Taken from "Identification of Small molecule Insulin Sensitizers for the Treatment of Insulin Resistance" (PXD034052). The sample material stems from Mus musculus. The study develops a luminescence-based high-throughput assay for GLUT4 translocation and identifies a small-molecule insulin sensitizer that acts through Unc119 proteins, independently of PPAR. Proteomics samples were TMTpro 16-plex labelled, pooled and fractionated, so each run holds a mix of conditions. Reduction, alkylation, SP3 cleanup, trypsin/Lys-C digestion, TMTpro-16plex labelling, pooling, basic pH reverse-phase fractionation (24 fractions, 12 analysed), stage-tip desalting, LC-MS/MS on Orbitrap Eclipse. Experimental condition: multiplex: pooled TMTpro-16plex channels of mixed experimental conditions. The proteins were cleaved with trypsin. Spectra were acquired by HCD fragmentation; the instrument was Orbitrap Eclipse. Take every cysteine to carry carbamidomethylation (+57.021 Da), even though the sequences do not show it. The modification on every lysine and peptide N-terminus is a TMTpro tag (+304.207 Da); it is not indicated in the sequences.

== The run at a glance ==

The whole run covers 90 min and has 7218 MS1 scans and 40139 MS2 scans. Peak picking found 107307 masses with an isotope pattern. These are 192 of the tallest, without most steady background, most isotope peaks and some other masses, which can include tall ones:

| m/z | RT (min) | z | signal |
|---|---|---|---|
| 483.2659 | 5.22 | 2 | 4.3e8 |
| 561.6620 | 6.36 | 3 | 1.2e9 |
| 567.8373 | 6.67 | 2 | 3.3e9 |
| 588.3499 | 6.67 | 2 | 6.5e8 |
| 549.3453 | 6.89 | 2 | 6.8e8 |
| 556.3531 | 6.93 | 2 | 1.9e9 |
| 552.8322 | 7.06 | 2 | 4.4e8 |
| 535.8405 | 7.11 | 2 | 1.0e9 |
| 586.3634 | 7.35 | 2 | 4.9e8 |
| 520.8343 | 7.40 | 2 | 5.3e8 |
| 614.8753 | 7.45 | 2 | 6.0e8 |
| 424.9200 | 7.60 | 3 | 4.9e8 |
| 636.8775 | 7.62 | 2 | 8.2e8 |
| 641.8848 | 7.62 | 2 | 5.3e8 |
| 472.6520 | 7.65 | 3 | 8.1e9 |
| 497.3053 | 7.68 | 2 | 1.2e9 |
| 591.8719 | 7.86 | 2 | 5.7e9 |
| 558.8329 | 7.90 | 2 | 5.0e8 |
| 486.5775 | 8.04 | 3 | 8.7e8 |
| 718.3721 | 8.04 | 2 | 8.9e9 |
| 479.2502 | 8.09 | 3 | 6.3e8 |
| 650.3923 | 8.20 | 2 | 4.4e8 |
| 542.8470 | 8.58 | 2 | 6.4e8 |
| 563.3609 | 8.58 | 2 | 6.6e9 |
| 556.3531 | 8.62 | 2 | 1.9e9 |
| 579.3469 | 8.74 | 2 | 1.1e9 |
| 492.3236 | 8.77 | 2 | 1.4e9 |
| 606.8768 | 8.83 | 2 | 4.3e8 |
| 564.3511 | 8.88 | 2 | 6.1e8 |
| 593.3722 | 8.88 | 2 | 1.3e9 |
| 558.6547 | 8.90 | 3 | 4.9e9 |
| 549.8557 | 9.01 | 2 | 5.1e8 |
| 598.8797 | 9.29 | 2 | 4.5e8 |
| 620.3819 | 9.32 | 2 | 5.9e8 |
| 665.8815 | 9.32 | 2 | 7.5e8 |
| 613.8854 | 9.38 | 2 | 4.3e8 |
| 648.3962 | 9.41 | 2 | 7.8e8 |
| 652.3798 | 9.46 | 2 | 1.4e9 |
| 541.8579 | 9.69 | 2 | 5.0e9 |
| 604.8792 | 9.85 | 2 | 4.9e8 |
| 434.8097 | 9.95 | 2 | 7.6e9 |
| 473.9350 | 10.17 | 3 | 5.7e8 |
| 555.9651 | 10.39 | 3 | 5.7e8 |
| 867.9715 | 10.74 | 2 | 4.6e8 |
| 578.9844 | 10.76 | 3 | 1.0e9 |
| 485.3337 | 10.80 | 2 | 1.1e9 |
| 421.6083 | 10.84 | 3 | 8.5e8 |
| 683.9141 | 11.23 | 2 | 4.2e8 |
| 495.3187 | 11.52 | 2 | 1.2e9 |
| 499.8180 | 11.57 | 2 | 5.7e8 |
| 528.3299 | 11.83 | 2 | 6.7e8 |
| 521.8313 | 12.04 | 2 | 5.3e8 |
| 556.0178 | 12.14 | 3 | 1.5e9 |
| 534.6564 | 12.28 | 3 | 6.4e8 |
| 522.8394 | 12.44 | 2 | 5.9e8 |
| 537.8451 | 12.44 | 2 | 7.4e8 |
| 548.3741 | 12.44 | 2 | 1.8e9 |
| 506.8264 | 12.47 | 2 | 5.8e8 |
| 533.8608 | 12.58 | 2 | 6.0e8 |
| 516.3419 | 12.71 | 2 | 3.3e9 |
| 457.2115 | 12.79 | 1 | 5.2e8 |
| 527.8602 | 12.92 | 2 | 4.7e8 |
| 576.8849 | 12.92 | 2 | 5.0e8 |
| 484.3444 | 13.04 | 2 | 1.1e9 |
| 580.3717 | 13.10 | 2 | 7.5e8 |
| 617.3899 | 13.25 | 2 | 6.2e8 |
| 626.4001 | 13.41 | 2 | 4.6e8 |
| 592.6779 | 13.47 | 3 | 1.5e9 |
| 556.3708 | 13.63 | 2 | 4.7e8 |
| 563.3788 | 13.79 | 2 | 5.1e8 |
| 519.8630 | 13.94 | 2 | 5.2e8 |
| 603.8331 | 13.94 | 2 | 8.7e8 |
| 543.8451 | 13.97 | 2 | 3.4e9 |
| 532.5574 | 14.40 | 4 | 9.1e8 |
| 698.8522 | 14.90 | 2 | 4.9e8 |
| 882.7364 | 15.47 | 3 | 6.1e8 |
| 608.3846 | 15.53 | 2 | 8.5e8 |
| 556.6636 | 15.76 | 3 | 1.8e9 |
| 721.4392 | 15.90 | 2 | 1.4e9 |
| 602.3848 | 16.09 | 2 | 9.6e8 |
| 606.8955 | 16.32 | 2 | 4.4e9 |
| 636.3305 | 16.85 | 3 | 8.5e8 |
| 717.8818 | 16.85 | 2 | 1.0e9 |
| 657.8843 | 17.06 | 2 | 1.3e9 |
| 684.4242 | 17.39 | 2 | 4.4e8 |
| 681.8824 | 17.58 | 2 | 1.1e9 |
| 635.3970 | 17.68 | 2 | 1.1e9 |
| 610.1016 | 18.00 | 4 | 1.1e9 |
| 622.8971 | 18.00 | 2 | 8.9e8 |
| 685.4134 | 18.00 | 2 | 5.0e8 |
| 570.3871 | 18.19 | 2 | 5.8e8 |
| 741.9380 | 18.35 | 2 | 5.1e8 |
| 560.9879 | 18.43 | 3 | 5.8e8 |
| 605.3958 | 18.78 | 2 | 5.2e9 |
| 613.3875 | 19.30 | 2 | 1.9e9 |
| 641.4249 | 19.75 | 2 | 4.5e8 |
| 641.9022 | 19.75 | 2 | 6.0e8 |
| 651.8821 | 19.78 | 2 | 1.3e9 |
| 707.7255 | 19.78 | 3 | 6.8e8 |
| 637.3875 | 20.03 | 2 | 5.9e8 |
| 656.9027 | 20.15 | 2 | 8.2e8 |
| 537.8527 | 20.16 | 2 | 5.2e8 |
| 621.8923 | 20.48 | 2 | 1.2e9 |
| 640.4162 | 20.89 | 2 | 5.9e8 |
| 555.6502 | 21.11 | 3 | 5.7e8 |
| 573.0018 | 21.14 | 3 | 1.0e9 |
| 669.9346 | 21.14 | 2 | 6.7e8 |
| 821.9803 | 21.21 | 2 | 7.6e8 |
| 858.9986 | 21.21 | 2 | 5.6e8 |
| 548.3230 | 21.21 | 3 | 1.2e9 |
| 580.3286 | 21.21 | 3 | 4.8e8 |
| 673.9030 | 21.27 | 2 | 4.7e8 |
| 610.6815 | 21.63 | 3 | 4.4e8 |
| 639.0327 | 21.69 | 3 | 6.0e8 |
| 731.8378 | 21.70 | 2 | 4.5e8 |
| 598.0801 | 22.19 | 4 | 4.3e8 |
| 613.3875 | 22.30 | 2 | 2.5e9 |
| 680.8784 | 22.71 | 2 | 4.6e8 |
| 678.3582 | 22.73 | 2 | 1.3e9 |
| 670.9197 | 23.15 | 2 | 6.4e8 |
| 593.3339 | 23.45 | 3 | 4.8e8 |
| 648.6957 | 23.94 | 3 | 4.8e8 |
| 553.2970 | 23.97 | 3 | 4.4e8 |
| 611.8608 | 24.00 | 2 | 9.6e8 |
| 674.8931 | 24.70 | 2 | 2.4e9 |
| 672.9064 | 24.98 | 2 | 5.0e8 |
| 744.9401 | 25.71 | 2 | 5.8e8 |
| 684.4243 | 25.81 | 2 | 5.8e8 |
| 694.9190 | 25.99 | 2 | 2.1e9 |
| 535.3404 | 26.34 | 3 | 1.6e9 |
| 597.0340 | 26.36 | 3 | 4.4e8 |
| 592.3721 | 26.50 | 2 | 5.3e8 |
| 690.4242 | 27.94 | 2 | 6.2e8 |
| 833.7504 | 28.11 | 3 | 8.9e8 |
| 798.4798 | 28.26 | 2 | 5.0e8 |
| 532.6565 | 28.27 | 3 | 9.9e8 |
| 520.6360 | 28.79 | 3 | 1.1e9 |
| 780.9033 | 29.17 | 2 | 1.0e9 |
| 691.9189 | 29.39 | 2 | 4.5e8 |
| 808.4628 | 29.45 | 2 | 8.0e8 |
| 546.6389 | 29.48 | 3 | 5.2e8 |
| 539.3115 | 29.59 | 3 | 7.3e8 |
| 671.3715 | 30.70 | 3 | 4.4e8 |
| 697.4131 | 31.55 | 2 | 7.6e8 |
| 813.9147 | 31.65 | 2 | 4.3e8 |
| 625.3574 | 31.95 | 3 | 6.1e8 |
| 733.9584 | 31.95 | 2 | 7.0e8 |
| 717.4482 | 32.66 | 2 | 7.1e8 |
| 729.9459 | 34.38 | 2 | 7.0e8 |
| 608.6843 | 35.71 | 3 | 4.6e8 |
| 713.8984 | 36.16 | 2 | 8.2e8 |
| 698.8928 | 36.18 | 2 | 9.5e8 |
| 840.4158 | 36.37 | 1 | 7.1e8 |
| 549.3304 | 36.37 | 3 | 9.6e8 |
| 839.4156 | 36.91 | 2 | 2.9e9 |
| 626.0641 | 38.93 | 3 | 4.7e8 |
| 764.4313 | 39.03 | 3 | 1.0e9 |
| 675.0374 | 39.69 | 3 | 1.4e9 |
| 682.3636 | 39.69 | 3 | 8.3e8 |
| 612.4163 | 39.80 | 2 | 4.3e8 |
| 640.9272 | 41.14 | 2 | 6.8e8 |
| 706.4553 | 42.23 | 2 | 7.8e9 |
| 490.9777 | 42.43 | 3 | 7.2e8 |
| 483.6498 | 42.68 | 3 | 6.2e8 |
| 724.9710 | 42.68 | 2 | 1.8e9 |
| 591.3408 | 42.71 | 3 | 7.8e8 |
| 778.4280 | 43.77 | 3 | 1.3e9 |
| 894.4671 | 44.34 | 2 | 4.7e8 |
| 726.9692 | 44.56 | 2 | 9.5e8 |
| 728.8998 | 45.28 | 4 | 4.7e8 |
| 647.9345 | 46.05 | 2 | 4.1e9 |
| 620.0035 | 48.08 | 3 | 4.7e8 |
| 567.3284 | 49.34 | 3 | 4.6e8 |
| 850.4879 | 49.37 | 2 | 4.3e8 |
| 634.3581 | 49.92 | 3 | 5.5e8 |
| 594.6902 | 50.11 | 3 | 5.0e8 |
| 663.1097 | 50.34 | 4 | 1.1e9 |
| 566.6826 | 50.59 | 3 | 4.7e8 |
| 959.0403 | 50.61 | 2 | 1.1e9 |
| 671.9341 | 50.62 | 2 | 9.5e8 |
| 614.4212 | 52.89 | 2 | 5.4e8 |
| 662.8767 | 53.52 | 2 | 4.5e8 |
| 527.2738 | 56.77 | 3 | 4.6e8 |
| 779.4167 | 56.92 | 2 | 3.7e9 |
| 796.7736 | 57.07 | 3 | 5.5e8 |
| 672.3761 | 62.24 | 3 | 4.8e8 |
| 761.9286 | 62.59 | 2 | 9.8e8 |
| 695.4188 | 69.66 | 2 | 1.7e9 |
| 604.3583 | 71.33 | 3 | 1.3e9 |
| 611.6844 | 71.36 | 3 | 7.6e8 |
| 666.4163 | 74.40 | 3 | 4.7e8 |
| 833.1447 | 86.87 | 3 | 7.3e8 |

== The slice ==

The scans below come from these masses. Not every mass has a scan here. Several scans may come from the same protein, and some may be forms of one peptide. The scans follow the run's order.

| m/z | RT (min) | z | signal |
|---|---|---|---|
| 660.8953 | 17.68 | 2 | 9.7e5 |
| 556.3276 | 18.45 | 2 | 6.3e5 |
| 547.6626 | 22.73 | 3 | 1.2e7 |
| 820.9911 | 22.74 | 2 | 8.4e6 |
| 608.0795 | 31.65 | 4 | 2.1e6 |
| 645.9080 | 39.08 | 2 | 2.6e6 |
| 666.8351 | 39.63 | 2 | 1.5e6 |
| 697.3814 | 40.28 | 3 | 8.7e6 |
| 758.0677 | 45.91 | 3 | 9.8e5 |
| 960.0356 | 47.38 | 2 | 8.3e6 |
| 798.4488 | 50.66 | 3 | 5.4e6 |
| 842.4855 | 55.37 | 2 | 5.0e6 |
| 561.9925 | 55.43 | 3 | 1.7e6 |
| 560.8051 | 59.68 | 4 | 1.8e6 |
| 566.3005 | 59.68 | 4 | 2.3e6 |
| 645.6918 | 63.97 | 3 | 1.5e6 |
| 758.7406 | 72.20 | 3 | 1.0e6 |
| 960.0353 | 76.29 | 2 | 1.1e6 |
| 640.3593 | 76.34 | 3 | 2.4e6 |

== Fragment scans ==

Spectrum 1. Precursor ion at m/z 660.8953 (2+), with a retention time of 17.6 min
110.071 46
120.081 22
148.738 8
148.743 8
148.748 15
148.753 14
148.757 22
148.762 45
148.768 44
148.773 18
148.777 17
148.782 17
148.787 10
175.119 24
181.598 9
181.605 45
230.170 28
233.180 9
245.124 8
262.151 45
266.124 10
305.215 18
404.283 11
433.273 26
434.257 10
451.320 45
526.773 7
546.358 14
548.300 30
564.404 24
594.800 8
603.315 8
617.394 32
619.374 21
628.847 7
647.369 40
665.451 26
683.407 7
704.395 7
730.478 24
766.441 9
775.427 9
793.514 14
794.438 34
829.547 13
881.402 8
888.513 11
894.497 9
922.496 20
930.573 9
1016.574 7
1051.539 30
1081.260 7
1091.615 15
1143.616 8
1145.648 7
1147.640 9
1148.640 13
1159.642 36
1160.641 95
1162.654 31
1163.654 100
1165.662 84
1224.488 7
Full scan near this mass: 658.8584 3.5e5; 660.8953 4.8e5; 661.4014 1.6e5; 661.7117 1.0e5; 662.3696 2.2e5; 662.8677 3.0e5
Shortlist:
  QIAIVTESR - 0.99
Marked peaks:
175.119 y1
262.151 y2
704.395 y6
775.427 y7
888.513 y8
433.273 b1
546.358 b2
617.394 b3
730.478 b4
829.547 b5
245.124 y2-NH3
305.215 intact tag

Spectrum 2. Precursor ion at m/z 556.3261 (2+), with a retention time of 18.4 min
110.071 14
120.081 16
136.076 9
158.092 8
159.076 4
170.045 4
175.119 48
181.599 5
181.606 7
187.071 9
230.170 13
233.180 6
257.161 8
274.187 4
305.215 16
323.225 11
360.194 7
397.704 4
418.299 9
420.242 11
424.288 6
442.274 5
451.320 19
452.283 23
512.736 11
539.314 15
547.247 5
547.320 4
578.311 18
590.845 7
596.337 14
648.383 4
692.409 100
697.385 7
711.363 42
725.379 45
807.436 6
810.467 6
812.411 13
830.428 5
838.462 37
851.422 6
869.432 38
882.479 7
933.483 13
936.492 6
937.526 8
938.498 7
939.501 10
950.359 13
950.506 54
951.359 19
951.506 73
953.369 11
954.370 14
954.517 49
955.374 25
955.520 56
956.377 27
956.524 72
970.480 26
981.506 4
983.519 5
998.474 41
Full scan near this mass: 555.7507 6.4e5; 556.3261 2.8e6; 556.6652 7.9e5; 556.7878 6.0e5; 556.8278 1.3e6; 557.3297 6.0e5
Shortlist:
  DGTFLVR - 0.85
Marked peaks:
175.119 y1
274.187 y2
692.409 y6
420.242 b1
578.311 b3
725.379 b4
838.462 b5
937.526 b6
158.092 y1-NH3
257.161 y2-NH3
697.385 a4
810.467 a5
547.320 prec-H2O++
120.081 F immonium
305.215 intact tag

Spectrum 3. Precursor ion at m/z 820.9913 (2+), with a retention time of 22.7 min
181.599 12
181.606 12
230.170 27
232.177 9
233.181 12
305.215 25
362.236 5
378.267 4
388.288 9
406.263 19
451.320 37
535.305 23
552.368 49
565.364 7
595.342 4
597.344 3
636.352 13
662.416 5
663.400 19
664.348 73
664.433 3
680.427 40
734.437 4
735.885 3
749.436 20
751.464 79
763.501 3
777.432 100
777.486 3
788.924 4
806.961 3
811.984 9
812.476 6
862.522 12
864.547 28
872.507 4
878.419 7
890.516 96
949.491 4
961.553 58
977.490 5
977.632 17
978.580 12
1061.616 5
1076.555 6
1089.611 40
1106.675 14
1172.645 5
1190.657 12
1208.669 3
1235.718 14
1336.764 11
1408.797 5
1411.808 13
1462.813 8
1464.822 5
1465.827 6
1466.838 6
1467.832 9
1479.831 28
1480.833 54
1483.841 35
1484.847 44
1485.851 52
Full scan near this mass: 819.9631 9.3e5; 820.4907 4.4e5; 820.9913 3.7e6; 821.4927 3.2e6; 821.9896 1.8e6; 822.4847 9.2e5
Shortlist:
  TEELIAQTK - 0.99
Marked peaks:
451.320 y1
552.368 y2
680.427 y3
751.464 y4
864.547 y5
977.632 y6
1106.675 y7
1235.718 y8
406.263 b1
535.305 b2
664.348 b3
777.432 b4
890.516 b5
961.553 b6
1089.611 b7
1190.657 b8
662.416 y3-H2O
663.400 y3-NH3
734.437 y4-NH3
872.507 b5-H2O
1172.645 b8-H2O
378.267 a1
636.352 a3
749.436 a4
862.522 a5
1061.616 a7
811.984 prec-H2O++
812.476 prec-NH3++
305.215 intact tag

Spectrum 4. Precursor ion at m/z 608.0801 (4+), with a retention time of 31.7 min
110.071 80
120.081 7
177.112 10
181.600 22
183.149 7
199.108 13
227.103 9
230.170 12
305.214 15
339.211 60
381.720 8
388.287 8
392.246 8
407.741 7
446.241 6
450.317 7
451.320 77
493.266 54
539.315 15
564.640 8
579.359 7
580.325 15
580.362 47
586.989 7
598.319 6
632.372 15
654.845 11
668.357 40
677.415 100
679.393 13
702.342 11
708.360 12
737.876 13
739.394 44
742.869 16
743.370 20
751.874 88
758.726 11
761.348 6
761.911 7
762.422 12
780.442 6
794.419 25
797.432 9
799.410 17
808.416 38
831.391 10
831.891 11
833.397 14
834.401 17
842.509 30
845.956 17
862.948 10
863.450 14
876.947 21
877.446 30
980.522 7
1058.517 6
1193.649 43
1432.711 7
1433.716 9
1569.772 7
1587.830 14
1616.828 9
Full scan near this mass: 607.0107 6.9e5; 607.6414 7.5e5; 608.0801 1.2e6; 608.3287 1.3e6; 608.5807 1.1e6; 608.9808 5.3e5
Shortlist: unassigned

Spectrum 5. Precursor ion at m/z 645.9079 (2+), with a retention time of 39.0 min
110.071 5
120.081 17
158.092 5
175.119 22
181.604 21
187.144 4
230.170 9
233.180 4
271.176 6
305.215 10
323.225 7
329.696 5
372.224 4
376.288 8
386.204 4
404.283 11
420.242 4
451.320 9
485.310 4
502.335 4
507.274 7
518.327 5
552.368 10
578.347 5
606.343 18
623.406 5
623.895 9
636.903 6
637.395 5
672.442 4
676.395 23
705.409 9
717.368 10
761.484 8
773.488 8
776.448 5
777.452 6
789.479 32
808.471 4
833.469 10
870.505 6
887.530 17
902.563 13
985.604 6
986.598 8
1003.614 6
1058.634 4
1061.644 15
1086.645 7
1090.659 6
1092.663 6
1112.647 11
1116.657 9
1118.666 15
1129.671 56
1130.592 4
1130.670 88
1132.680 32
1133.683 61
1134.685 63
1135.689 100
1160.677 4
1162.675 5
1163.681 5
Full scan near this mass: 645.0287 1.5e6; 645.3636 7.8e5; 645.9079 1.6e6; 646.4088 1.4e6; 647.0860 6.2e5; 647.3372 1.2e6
Shortlist:
  VNTGLLTLR - 0.99
Marked peaks:
175.119 y1
502.335 y4
672.442 y6
773.488 y7
887.530 y8
404.283 b1
518.327 b2
676.395 b4
789.479 b5
902.563 b6
1003.614 b7
158.092 y1-NH3
271.176 y2-NH3
372.224 y3-NH3
485.310 y4-NH3
870.505 y8-NH3
985.604 b7-H2O
376.288 a1
761.484 a5
636.903 prec-H2O++
637.395 prec-NH3++
386.204 internal-NTGL
305.215 intact tag

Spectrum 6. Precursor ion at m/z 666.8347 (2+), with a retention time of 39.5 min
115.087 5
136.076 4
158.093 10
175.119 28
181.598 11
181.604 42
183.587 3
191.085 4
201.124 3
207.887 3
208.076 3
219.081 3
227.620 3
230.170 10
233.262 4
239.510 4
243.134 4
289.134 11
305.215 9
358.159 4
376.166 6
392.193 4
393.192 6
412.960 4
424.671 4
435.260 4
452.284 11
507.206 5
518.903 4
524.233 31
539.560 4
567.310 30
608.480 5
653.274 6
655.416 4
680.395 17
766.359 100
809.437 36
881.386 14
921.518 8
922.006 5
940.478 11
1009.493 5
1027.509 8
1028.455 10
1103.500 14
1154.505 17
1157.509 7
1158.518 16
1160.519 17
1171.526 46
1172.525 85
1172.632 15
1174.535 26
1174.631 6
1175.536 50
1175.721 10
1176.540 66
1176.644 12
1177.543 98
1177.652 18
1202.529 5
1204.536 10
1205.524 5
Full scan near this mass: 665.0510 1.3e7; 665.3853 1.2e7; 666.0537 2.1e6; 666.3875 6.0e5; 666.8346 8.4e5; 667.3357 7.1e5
Shortlist:
  FDIEMSMR - 0.99
Marked peaks:
175.119 y1
393.192 y3
524.233 y4
653.274 y5
766.359 y6
881.386 y7
452.284 b1
567.310 b2
680.395 b3
809.437 b4
940.478 b5
1027.509 b6
158.093 y1-NH3
289.134 y2-NH3
376.166 y3-NH3
507.206 y4-NH3
1009.493 b6-H2O
358.159 internal-DIE
305.215 intact tag

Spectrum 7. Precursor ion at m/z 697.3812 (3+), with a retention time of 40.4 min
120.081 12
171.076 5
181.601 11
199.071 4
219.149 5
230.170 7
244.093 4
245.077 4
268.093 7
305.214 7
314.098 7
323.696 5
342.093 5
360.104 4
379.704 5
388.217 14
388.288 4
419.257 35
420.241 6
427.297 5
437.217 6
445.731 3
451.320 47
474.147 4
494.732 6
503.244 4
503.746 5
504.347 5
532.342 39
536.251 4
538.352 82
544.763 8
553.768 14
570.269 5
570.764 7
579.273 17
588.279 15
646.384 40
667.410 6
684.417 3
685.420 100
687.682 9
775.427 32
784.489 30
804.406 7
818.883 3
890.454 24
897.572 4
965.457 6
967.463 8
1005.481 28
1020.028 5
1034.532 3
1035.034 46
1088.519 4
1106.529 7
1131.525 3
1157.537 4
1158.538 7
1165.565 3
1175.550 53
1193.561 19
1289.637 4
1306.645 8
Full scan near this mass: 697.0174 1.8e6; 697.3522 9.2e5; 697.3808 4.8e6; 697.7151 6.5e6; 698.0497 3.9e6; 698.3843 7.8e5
Shortlist:
  NLNEDDTSLVFSK - 0.99
Marked peaks:
451.320 y1
538.352 y2
685.420 y3
784.489 y4
897.572 y5
419.257 b1
532.342 b2
646.384 b3
775.427 b4
890.454 b5
1005.481 b6
1106.529 b7
1193.561 b8
1306.645 b9
667.410 y3-H2O
1088.519 b7-H2O
1175.550 b8-H2O
504.347 a2
1165.565 a8
244.093 internal-NE
245.077 internal-ED
342.093 internal-EDD-H2O
360.104 internal-EDD
474.147 internal-NEDD
120.081 F immonium
305.214 intact tag

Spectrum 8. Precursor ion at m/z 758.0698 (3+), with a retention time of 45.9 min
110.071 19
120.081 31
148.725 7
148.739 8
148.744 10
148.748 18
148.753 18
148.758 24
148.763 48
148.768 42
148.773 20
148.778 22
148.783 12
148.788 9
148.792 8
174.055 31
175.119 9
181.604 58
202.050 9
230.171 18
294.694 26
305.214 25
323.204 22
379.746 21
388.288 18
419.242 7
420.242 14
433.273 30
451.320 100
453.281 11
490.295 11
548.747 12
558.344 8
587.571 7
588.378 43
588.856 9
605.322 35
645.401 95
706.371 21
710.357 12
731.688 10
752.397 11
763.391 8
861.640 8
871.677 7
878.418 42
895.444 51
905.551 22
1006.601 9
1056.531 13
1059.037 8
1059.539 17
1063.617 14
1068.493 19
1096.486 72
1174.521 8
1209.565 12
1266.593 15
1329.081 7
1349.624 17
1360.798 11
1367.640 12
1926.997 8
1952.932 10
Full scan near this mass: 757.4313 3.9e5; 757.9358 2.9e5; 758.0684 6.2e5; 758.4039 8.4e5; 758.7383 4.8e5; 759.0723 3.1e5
Shortlist:
  QGDTGDW[Dioxidation]IGTFLGHK - 0.90
Marked peaks:
451.320 y1
588.378 y2
294.694 y2++
645.401 y3
323.204 y3++
379.746 y4++
905.551 y5
453.281 y5++
1006.601 y6
1063.617 y7
588.856 y8++
433.273 b1
490.295 b2
605.322 b3
706.371 b4
763.391 b5
878.418 b6
1096.486 b7
1209.565 b8
1266.593 b9
1367.640 b10
1349.624 b10-H2O
1068.493 a7
752.397 prec-NH3+++
110.071 H immonium
120.081 F immonium
305.214 intact tag

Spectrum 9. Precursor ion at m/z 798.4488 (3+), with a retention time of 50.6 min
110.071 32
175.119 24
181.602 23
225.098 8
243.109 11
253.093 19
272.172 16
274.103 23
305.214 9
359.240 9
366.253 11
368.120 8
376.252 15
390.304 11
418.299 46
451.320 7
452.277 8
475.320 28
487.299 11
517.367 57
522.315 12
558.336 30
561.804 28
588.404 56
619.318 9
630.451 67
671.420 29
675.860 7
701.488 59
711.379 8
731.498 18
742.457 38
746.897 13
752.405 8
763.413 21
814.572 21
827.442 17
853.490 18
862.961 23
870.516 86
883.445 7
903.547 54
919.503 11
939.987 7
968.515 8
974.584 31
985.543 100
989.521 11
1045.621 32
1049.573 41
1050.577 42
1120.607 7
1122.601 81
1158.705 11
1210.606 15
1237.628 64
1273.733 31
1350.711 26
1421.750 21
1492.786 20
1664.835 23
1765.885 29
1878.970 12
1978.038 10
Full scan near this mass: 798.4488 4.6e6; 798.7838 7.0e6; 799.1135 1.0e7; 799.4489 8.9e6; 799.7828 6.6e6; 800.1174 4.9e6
Shortlist:
  AVLLLQNQCPSITEHIPR - 0.99
Marked peaks:
175.119 y1
272.172 y2
522.315 y4
752.405 y6
1049.573 y9
376.252 b1
475.320 b2
588.404 b3
701.488 b4
814.572 b5
110.071 H immonium
305.214 intact tag
1050.577 y9 13C

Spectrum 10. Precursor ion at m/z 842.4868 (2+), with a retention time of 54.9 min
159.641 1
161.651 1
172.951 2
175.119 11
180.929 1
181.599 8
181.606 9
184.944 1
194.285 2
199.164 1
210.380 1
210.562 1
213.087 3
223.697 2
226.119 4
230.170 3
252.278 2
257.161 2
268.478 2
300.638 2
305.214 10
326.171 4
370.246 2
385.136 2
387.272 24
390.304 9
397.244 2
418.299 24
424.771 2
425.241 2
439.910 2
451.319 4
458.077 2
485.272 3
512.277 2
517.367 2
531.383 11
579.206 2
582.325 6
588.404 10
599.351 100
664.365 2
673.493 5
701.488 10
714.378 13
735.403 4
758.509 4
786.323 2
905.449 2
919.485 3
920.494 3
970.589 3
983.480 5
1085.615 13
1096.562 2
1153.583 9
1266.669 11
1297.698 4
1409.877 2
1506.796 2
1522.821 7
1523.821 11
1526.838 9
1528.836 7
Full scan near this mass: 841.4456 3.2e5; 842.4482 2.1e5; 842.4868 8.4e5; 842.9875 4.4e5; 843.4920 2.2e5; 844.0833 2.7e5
Shortlist:
  ILGIGPDDPDLVR - 0.99
Marked peaks:
175.119 y1
387.272 y3
599.351 y5
714.378 y6
983.480 y9
1096.562 y10
1153.583 y11
1266.669 y12
418.299 b1
531.383 b2
588.404 b3
701.488 b4
758.509 b5
970.589 b7
1085.615 b8
1297.698 b10
257.161 y2-NH3
370.246 y3-NH3
485.272 y4-NH3
582.325 y5-NH3
390.304 a1
673.493 a4
213.087 internal-PD
326.171 internal-PDL
385.136 internal-GPDD
425.241 internal-PDLV
305.214 intact tag

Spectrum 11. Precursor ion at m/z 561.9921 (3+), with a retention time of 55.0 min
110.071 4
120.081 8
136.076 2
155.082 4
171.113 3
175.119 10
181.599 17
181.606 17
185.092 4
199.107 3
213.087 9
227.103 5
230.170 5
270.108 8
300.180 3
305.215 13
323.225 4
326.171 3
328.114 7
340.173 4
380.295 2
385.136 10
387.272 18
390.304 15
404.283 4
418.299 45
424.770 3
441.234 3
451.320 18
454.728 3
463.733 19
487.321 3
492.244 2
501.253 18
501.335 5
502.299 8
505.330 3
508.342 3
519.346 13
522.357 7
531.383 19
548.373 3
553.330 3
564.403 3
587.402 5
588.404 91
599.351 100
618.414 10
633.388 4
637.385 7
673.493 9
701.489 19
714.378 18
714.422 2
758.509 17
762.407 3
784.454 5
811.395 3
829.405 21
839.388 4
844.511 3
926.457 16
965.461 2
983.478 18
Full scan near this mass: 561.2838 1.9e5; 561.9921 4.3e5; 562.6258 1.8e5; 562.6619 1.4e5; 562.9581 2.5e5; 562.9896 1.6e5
Same neutral mass as scan 10, at another charge and at about the same time. Shared peaks include scan 10's b3, b4, b5, y1, y3, y5, y6 and y9.
Shortlist:
  ILGIGPDDPDLVR - 0.99
Marked peaks:
175.119 y1
387.272 y3
502.299 y4
599.351 y5
300.180 y5++
714.378 y6
829.405 y7
926.457 y8
463.733 y8++
983.478 y9
492.244 y9++
418.299 b1
531.383 b2
588.404 b3
701.489 b4
758.509 b5
811.395 y7-H2O
454.728 y8-H2O++
965.461 y9-H2O
390.304 a1
673.493 a4
155.082 internal-GP
171.113 internal-LG
185.092 internal-PD-CO
213.087 internal-PD
270.108 internal-GPD
326.171 internal-PDL
328.114 internal-PDD
385.136 internal-GPDD
305.215 intact tag

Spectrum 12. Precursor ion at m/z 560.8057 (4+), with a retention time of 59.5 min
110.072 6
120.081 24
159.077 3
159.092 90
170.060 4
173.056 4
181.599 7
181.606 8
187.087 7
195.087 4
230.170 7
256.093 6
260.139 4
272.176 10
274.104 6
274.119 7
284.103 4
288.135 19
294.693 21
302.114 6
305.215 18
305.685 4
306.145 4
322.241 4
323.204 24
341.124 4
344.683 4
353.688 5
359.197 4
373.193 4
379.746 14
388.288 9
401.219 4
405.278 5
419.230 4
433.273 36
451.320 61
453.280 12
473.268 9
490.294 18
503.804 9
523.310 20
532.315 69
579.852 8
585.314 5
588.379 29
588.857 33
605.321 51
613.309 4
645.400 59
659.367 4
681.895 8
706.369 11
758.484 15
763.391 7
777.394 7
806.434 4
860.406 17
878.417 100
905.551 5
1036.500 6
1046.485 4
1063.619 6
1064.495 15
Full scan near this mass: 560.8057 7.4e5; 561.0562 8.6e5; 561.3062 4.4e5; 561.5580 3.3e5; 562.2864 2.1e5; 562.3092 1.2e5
Against scan 8, this peptide measures about 31.99 Da lighter. The peaks in common include scan 8's y2++, y3, y3++, y4++, y5, y5++, y7 and y8++. Moved by the same mass: that scan's b7 to 1064.495.
Shortlist:
  QGDTGDWIGTFLGHK - 0.99
Marked peaks:
451.320 y1
588.379 y2
294.693 y2++
645.400 y3
323.204 y3++
758.484 y4
379.746 y4++
905.551 y5
453.280 y5++
503.804 y6++
1063.619 y7
532.315 y7++
588.857 y8++
681.895 y9++
433.273 b1
490.294 b2
605.321 b3
706.369 b4
763.391 b5
878.417 b6
1064.495 b7
523.310 y7-H2O++
579.852 y8-H2O++
473.268 b2-NH3
860.406 b6-H2O
1046.485 b7-H2O
405.278 a1
1036.500 a7
159.077 internal-TG
173.056 internal-GD
195.087 internal-GH
256.093 internal-GDT-H2O
274.104 internal-GDT
274.119 internal-DW-CO
288.135 internal-GTF-H2O
302.114 internal-DW
306.145 internal-GTF
419.230 internal-IGTF
110.072 H immonium
120.081 F immonium
159.092 W immonium
305.215 intact tag

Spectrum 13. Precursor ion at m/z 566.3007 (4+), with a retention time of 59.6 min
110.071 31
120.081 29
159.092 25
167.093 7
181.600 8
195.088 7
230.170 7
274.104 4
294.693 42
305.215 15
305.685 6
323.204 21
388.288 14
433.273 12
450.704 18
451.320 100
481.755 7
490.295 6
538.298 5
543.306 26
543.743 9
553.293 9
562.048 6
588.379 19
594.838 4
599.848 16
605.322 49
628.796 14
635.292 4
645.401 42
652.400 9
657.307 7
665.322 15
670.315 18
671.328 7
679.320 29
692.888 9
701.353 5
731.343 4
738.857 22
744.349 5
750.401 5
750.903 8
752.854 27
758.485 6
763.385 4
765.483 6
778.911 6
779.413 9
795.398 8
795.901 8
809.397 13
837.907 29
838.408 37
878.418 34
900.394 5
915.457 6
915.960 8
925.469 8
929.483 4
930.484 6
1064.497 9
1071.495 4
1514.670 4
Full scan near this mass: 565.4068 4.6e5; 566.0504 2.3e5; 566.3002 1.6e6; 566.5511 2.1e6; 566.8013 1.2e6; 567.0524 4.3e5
Shortlist: no reliable match

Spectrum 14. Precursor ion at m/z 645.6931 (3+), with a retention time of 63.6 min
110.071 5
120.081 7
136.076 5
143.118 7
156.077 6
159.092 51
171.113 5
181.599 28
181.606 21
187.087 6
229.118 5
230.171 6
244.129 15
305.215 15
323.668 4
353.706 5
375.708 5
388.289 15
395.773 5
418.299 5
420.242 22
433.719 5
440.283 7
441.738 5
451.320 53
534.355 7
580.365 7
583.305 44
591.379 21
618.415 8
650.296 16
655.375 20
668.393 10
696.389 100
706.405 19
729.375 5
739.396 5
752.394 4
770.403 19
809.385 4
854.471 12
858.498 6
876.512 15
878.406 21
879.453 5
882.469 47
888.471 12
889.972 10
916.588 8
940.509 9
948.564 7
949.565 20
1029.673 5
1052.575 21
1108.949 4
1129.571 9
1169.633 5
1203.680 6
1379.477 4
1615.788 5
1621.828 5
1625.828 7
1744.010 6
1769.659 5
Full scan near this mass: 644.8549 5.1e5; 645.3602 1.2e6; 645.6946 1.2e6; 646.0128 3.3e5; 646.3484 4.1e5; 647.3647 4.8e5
Shortlist:
  DYLWLGLDGM[Oxidation]K - 0.99
Marked peaks:
451.320 y1
655.375 y3
770.403 y4
940.509 y6
420.242 b1
583.305 b2
696.389 b3
882.469 b4
1052.575 b6
534.355 y2-CH4SO
591.379 y3-CH4SO
706.405 y4-CH4SO
752.394 y4-H2O
876.512 y6-CH4SO
668.393 a3
854.471 a4
143.118 internal-LG-CO
171.113 internal-LG
229.118 internal-LD
136.076 Y immonium
159.092 W immonium
305.215 intact tag

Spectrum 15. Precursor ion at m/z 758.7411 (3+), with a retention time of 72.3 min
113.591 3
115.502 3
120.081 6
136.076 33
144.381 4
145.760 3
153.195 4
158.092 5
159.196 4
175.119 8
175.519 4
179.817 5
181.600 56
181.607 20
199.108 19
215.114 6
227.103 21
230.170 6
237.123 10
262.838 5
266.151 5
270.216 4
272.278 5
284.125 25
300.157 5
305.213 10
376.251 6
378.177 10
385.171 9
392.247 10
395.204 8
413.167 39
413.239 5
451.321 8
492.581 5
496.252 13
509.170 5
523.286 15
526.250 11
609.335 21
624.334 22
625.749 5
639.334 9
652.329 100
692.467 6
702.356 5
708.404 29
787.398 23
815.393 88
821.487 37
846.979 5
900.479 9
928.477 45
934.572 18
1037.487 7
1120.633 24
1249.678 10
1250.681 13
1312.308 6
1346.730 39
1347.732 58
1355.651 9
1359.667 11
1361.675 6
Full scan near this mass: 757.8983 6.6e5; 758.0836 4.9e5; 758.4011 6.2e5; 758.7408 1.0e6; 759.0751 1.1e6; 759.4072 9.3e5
Shortlist:
  SMEYIPEGEILVITYGR - 0.99
Marked peaks:
175.119 y1
395.204 y3
496.252 y4
609.335 y5
708.404 y6
821.487 y7
934.572 y8
1120.633 y10
1249.678 y11
1346.730 y12
392.247 b1
523.286 b2
652.329 b3
815.393 b4
928.477 b5
158.092 y1-NH3
215.114 y2-NH3
378.177 y3-NH3
624.334 a3
787.398 a4
900.479 a5
199.108 internal-PE-CO
227.103 internal-PE
284.125 internal-PEG
300.157 internal-GEI
413.167 internal-PEGE
413.239 internal-GEIL
526.250 internal-PEGEI
639.334 internal-PEGEIL
136.076 Y immonium
305.213 intact tag
1250.681 y11 13C
1347.732 y12 13C

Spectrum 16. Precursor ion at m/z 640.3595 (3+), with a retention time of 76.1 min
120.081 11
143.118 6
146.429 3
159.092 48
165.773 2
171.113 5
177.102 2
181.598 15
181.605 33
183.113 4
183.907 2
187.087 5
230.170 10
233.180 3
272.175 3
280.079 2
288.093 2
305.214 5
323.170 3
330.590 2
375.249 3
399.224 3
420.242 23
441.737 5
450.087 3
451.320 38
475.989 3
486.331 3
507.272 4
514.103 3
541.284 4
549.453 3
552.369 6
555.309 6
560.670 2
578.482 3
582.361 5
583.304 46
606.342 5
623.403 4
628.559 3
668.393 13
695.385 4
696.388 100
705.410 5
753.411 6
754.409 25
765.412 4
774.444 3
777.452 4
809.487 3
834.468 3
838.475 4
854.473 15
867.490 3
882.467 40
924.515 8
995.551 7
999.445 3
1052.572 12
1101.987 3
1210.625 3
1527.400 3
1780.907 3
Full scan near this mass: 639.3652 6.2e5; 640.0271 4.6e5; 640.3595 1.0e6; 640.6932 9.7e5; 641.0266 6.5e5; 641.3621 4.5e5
Against scan 14, the neutral mass is about 16.00 Da lighter. Shared peaks include that scan's b1, b2, b3, b4, b6 and y1. Moved by the same mass: that scan's y4 to 754.409, y6 to 924.515.
Shortlist:
  DYLWLGLDGMK - 0.99
Marked peaks:
451.320 y1
582.361 y2
754.409 y4
867.490 y5
924.515 y6
420.242 b1
583.304 b2
696.388 b3
882.467 b4
995.551 b5
1052.572 b6
555.309 a2
668.393 a3
854.473 a4
143.118 internal-LG-CO
171.113 internal-LG
399.224 internal-LGLD
159.092 W immonium
305.214 intact tag

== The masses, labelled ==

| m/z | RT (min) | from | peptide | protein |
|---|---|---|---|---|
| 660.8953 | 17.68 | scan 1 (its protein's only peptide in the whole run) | QIAIVTESR | Pgs1 (rests on one peptide) |
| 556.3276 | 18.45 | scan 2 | DGTFLVR | Pik3r1 (or a close relative) |
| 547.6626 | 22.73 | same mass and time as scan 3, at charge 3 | TEELIAQTK | Nln |
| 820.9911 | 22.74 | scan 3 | TEELIAQTK | Nln |
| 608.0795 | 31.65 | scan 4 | not assigned | - |
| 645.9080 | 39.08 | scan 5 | VNTGLLTLR | Nln |
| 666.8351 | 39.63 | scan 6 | FDIEMSMR | Nln |
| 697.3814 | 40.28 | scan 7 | NLNEDDTSLVFSK | Nln |
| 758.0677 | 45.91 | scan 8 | QGDTGDW[Dioxidation]IGTFLGHK | Strap |
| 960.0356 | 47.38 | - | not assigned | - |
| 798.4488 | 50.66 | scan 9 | AVLLLQNQCPSITEHIPR | Lss |
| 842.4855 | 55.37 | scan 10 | ILGIGPDDPDLVR | Lss |
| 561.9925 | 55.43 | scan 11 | ILGIGPDDPDLVR | Lss |
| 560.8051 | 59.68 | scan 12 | QGDTGDWIGTFLGHK | Strap |
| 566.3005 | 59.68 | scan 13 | not assigned | - |
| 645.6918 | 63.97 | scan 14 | DYLWLGLDGM[Oxidation]K | Lss |
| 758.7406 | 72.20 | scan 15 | SMEYIPEGEILVITYGR | Strap |
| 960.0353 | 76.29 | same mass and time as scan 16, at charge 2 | DYLWLGLDGMK | Lss |
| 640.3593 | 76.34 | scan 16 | DYLWLGLDGMK | Lss |

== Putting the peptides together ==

- Scans 3, 5, 6 and 7: 4 peptides of Neurolysin, mitochondrial (Nln, Q91YP2). These scans cover residues 61-69, 132-139, 205-217 and 569-577 of its 704 residues.
- Scans 8, 12 and 15: 2 peptides of Serine-threonine kinase receptor-associated protein (Strap, Q9Z1Z2). These scans cover residues 45-59 and 188-204 of its 350 residues.
- Scans 9, 10, 11, 14 and 16: 3 peptides of Lanosterol synthase (Lss, Q8BLN5). These scans cover residues 164-176, 368-378 and 464-481 of its 733 residues.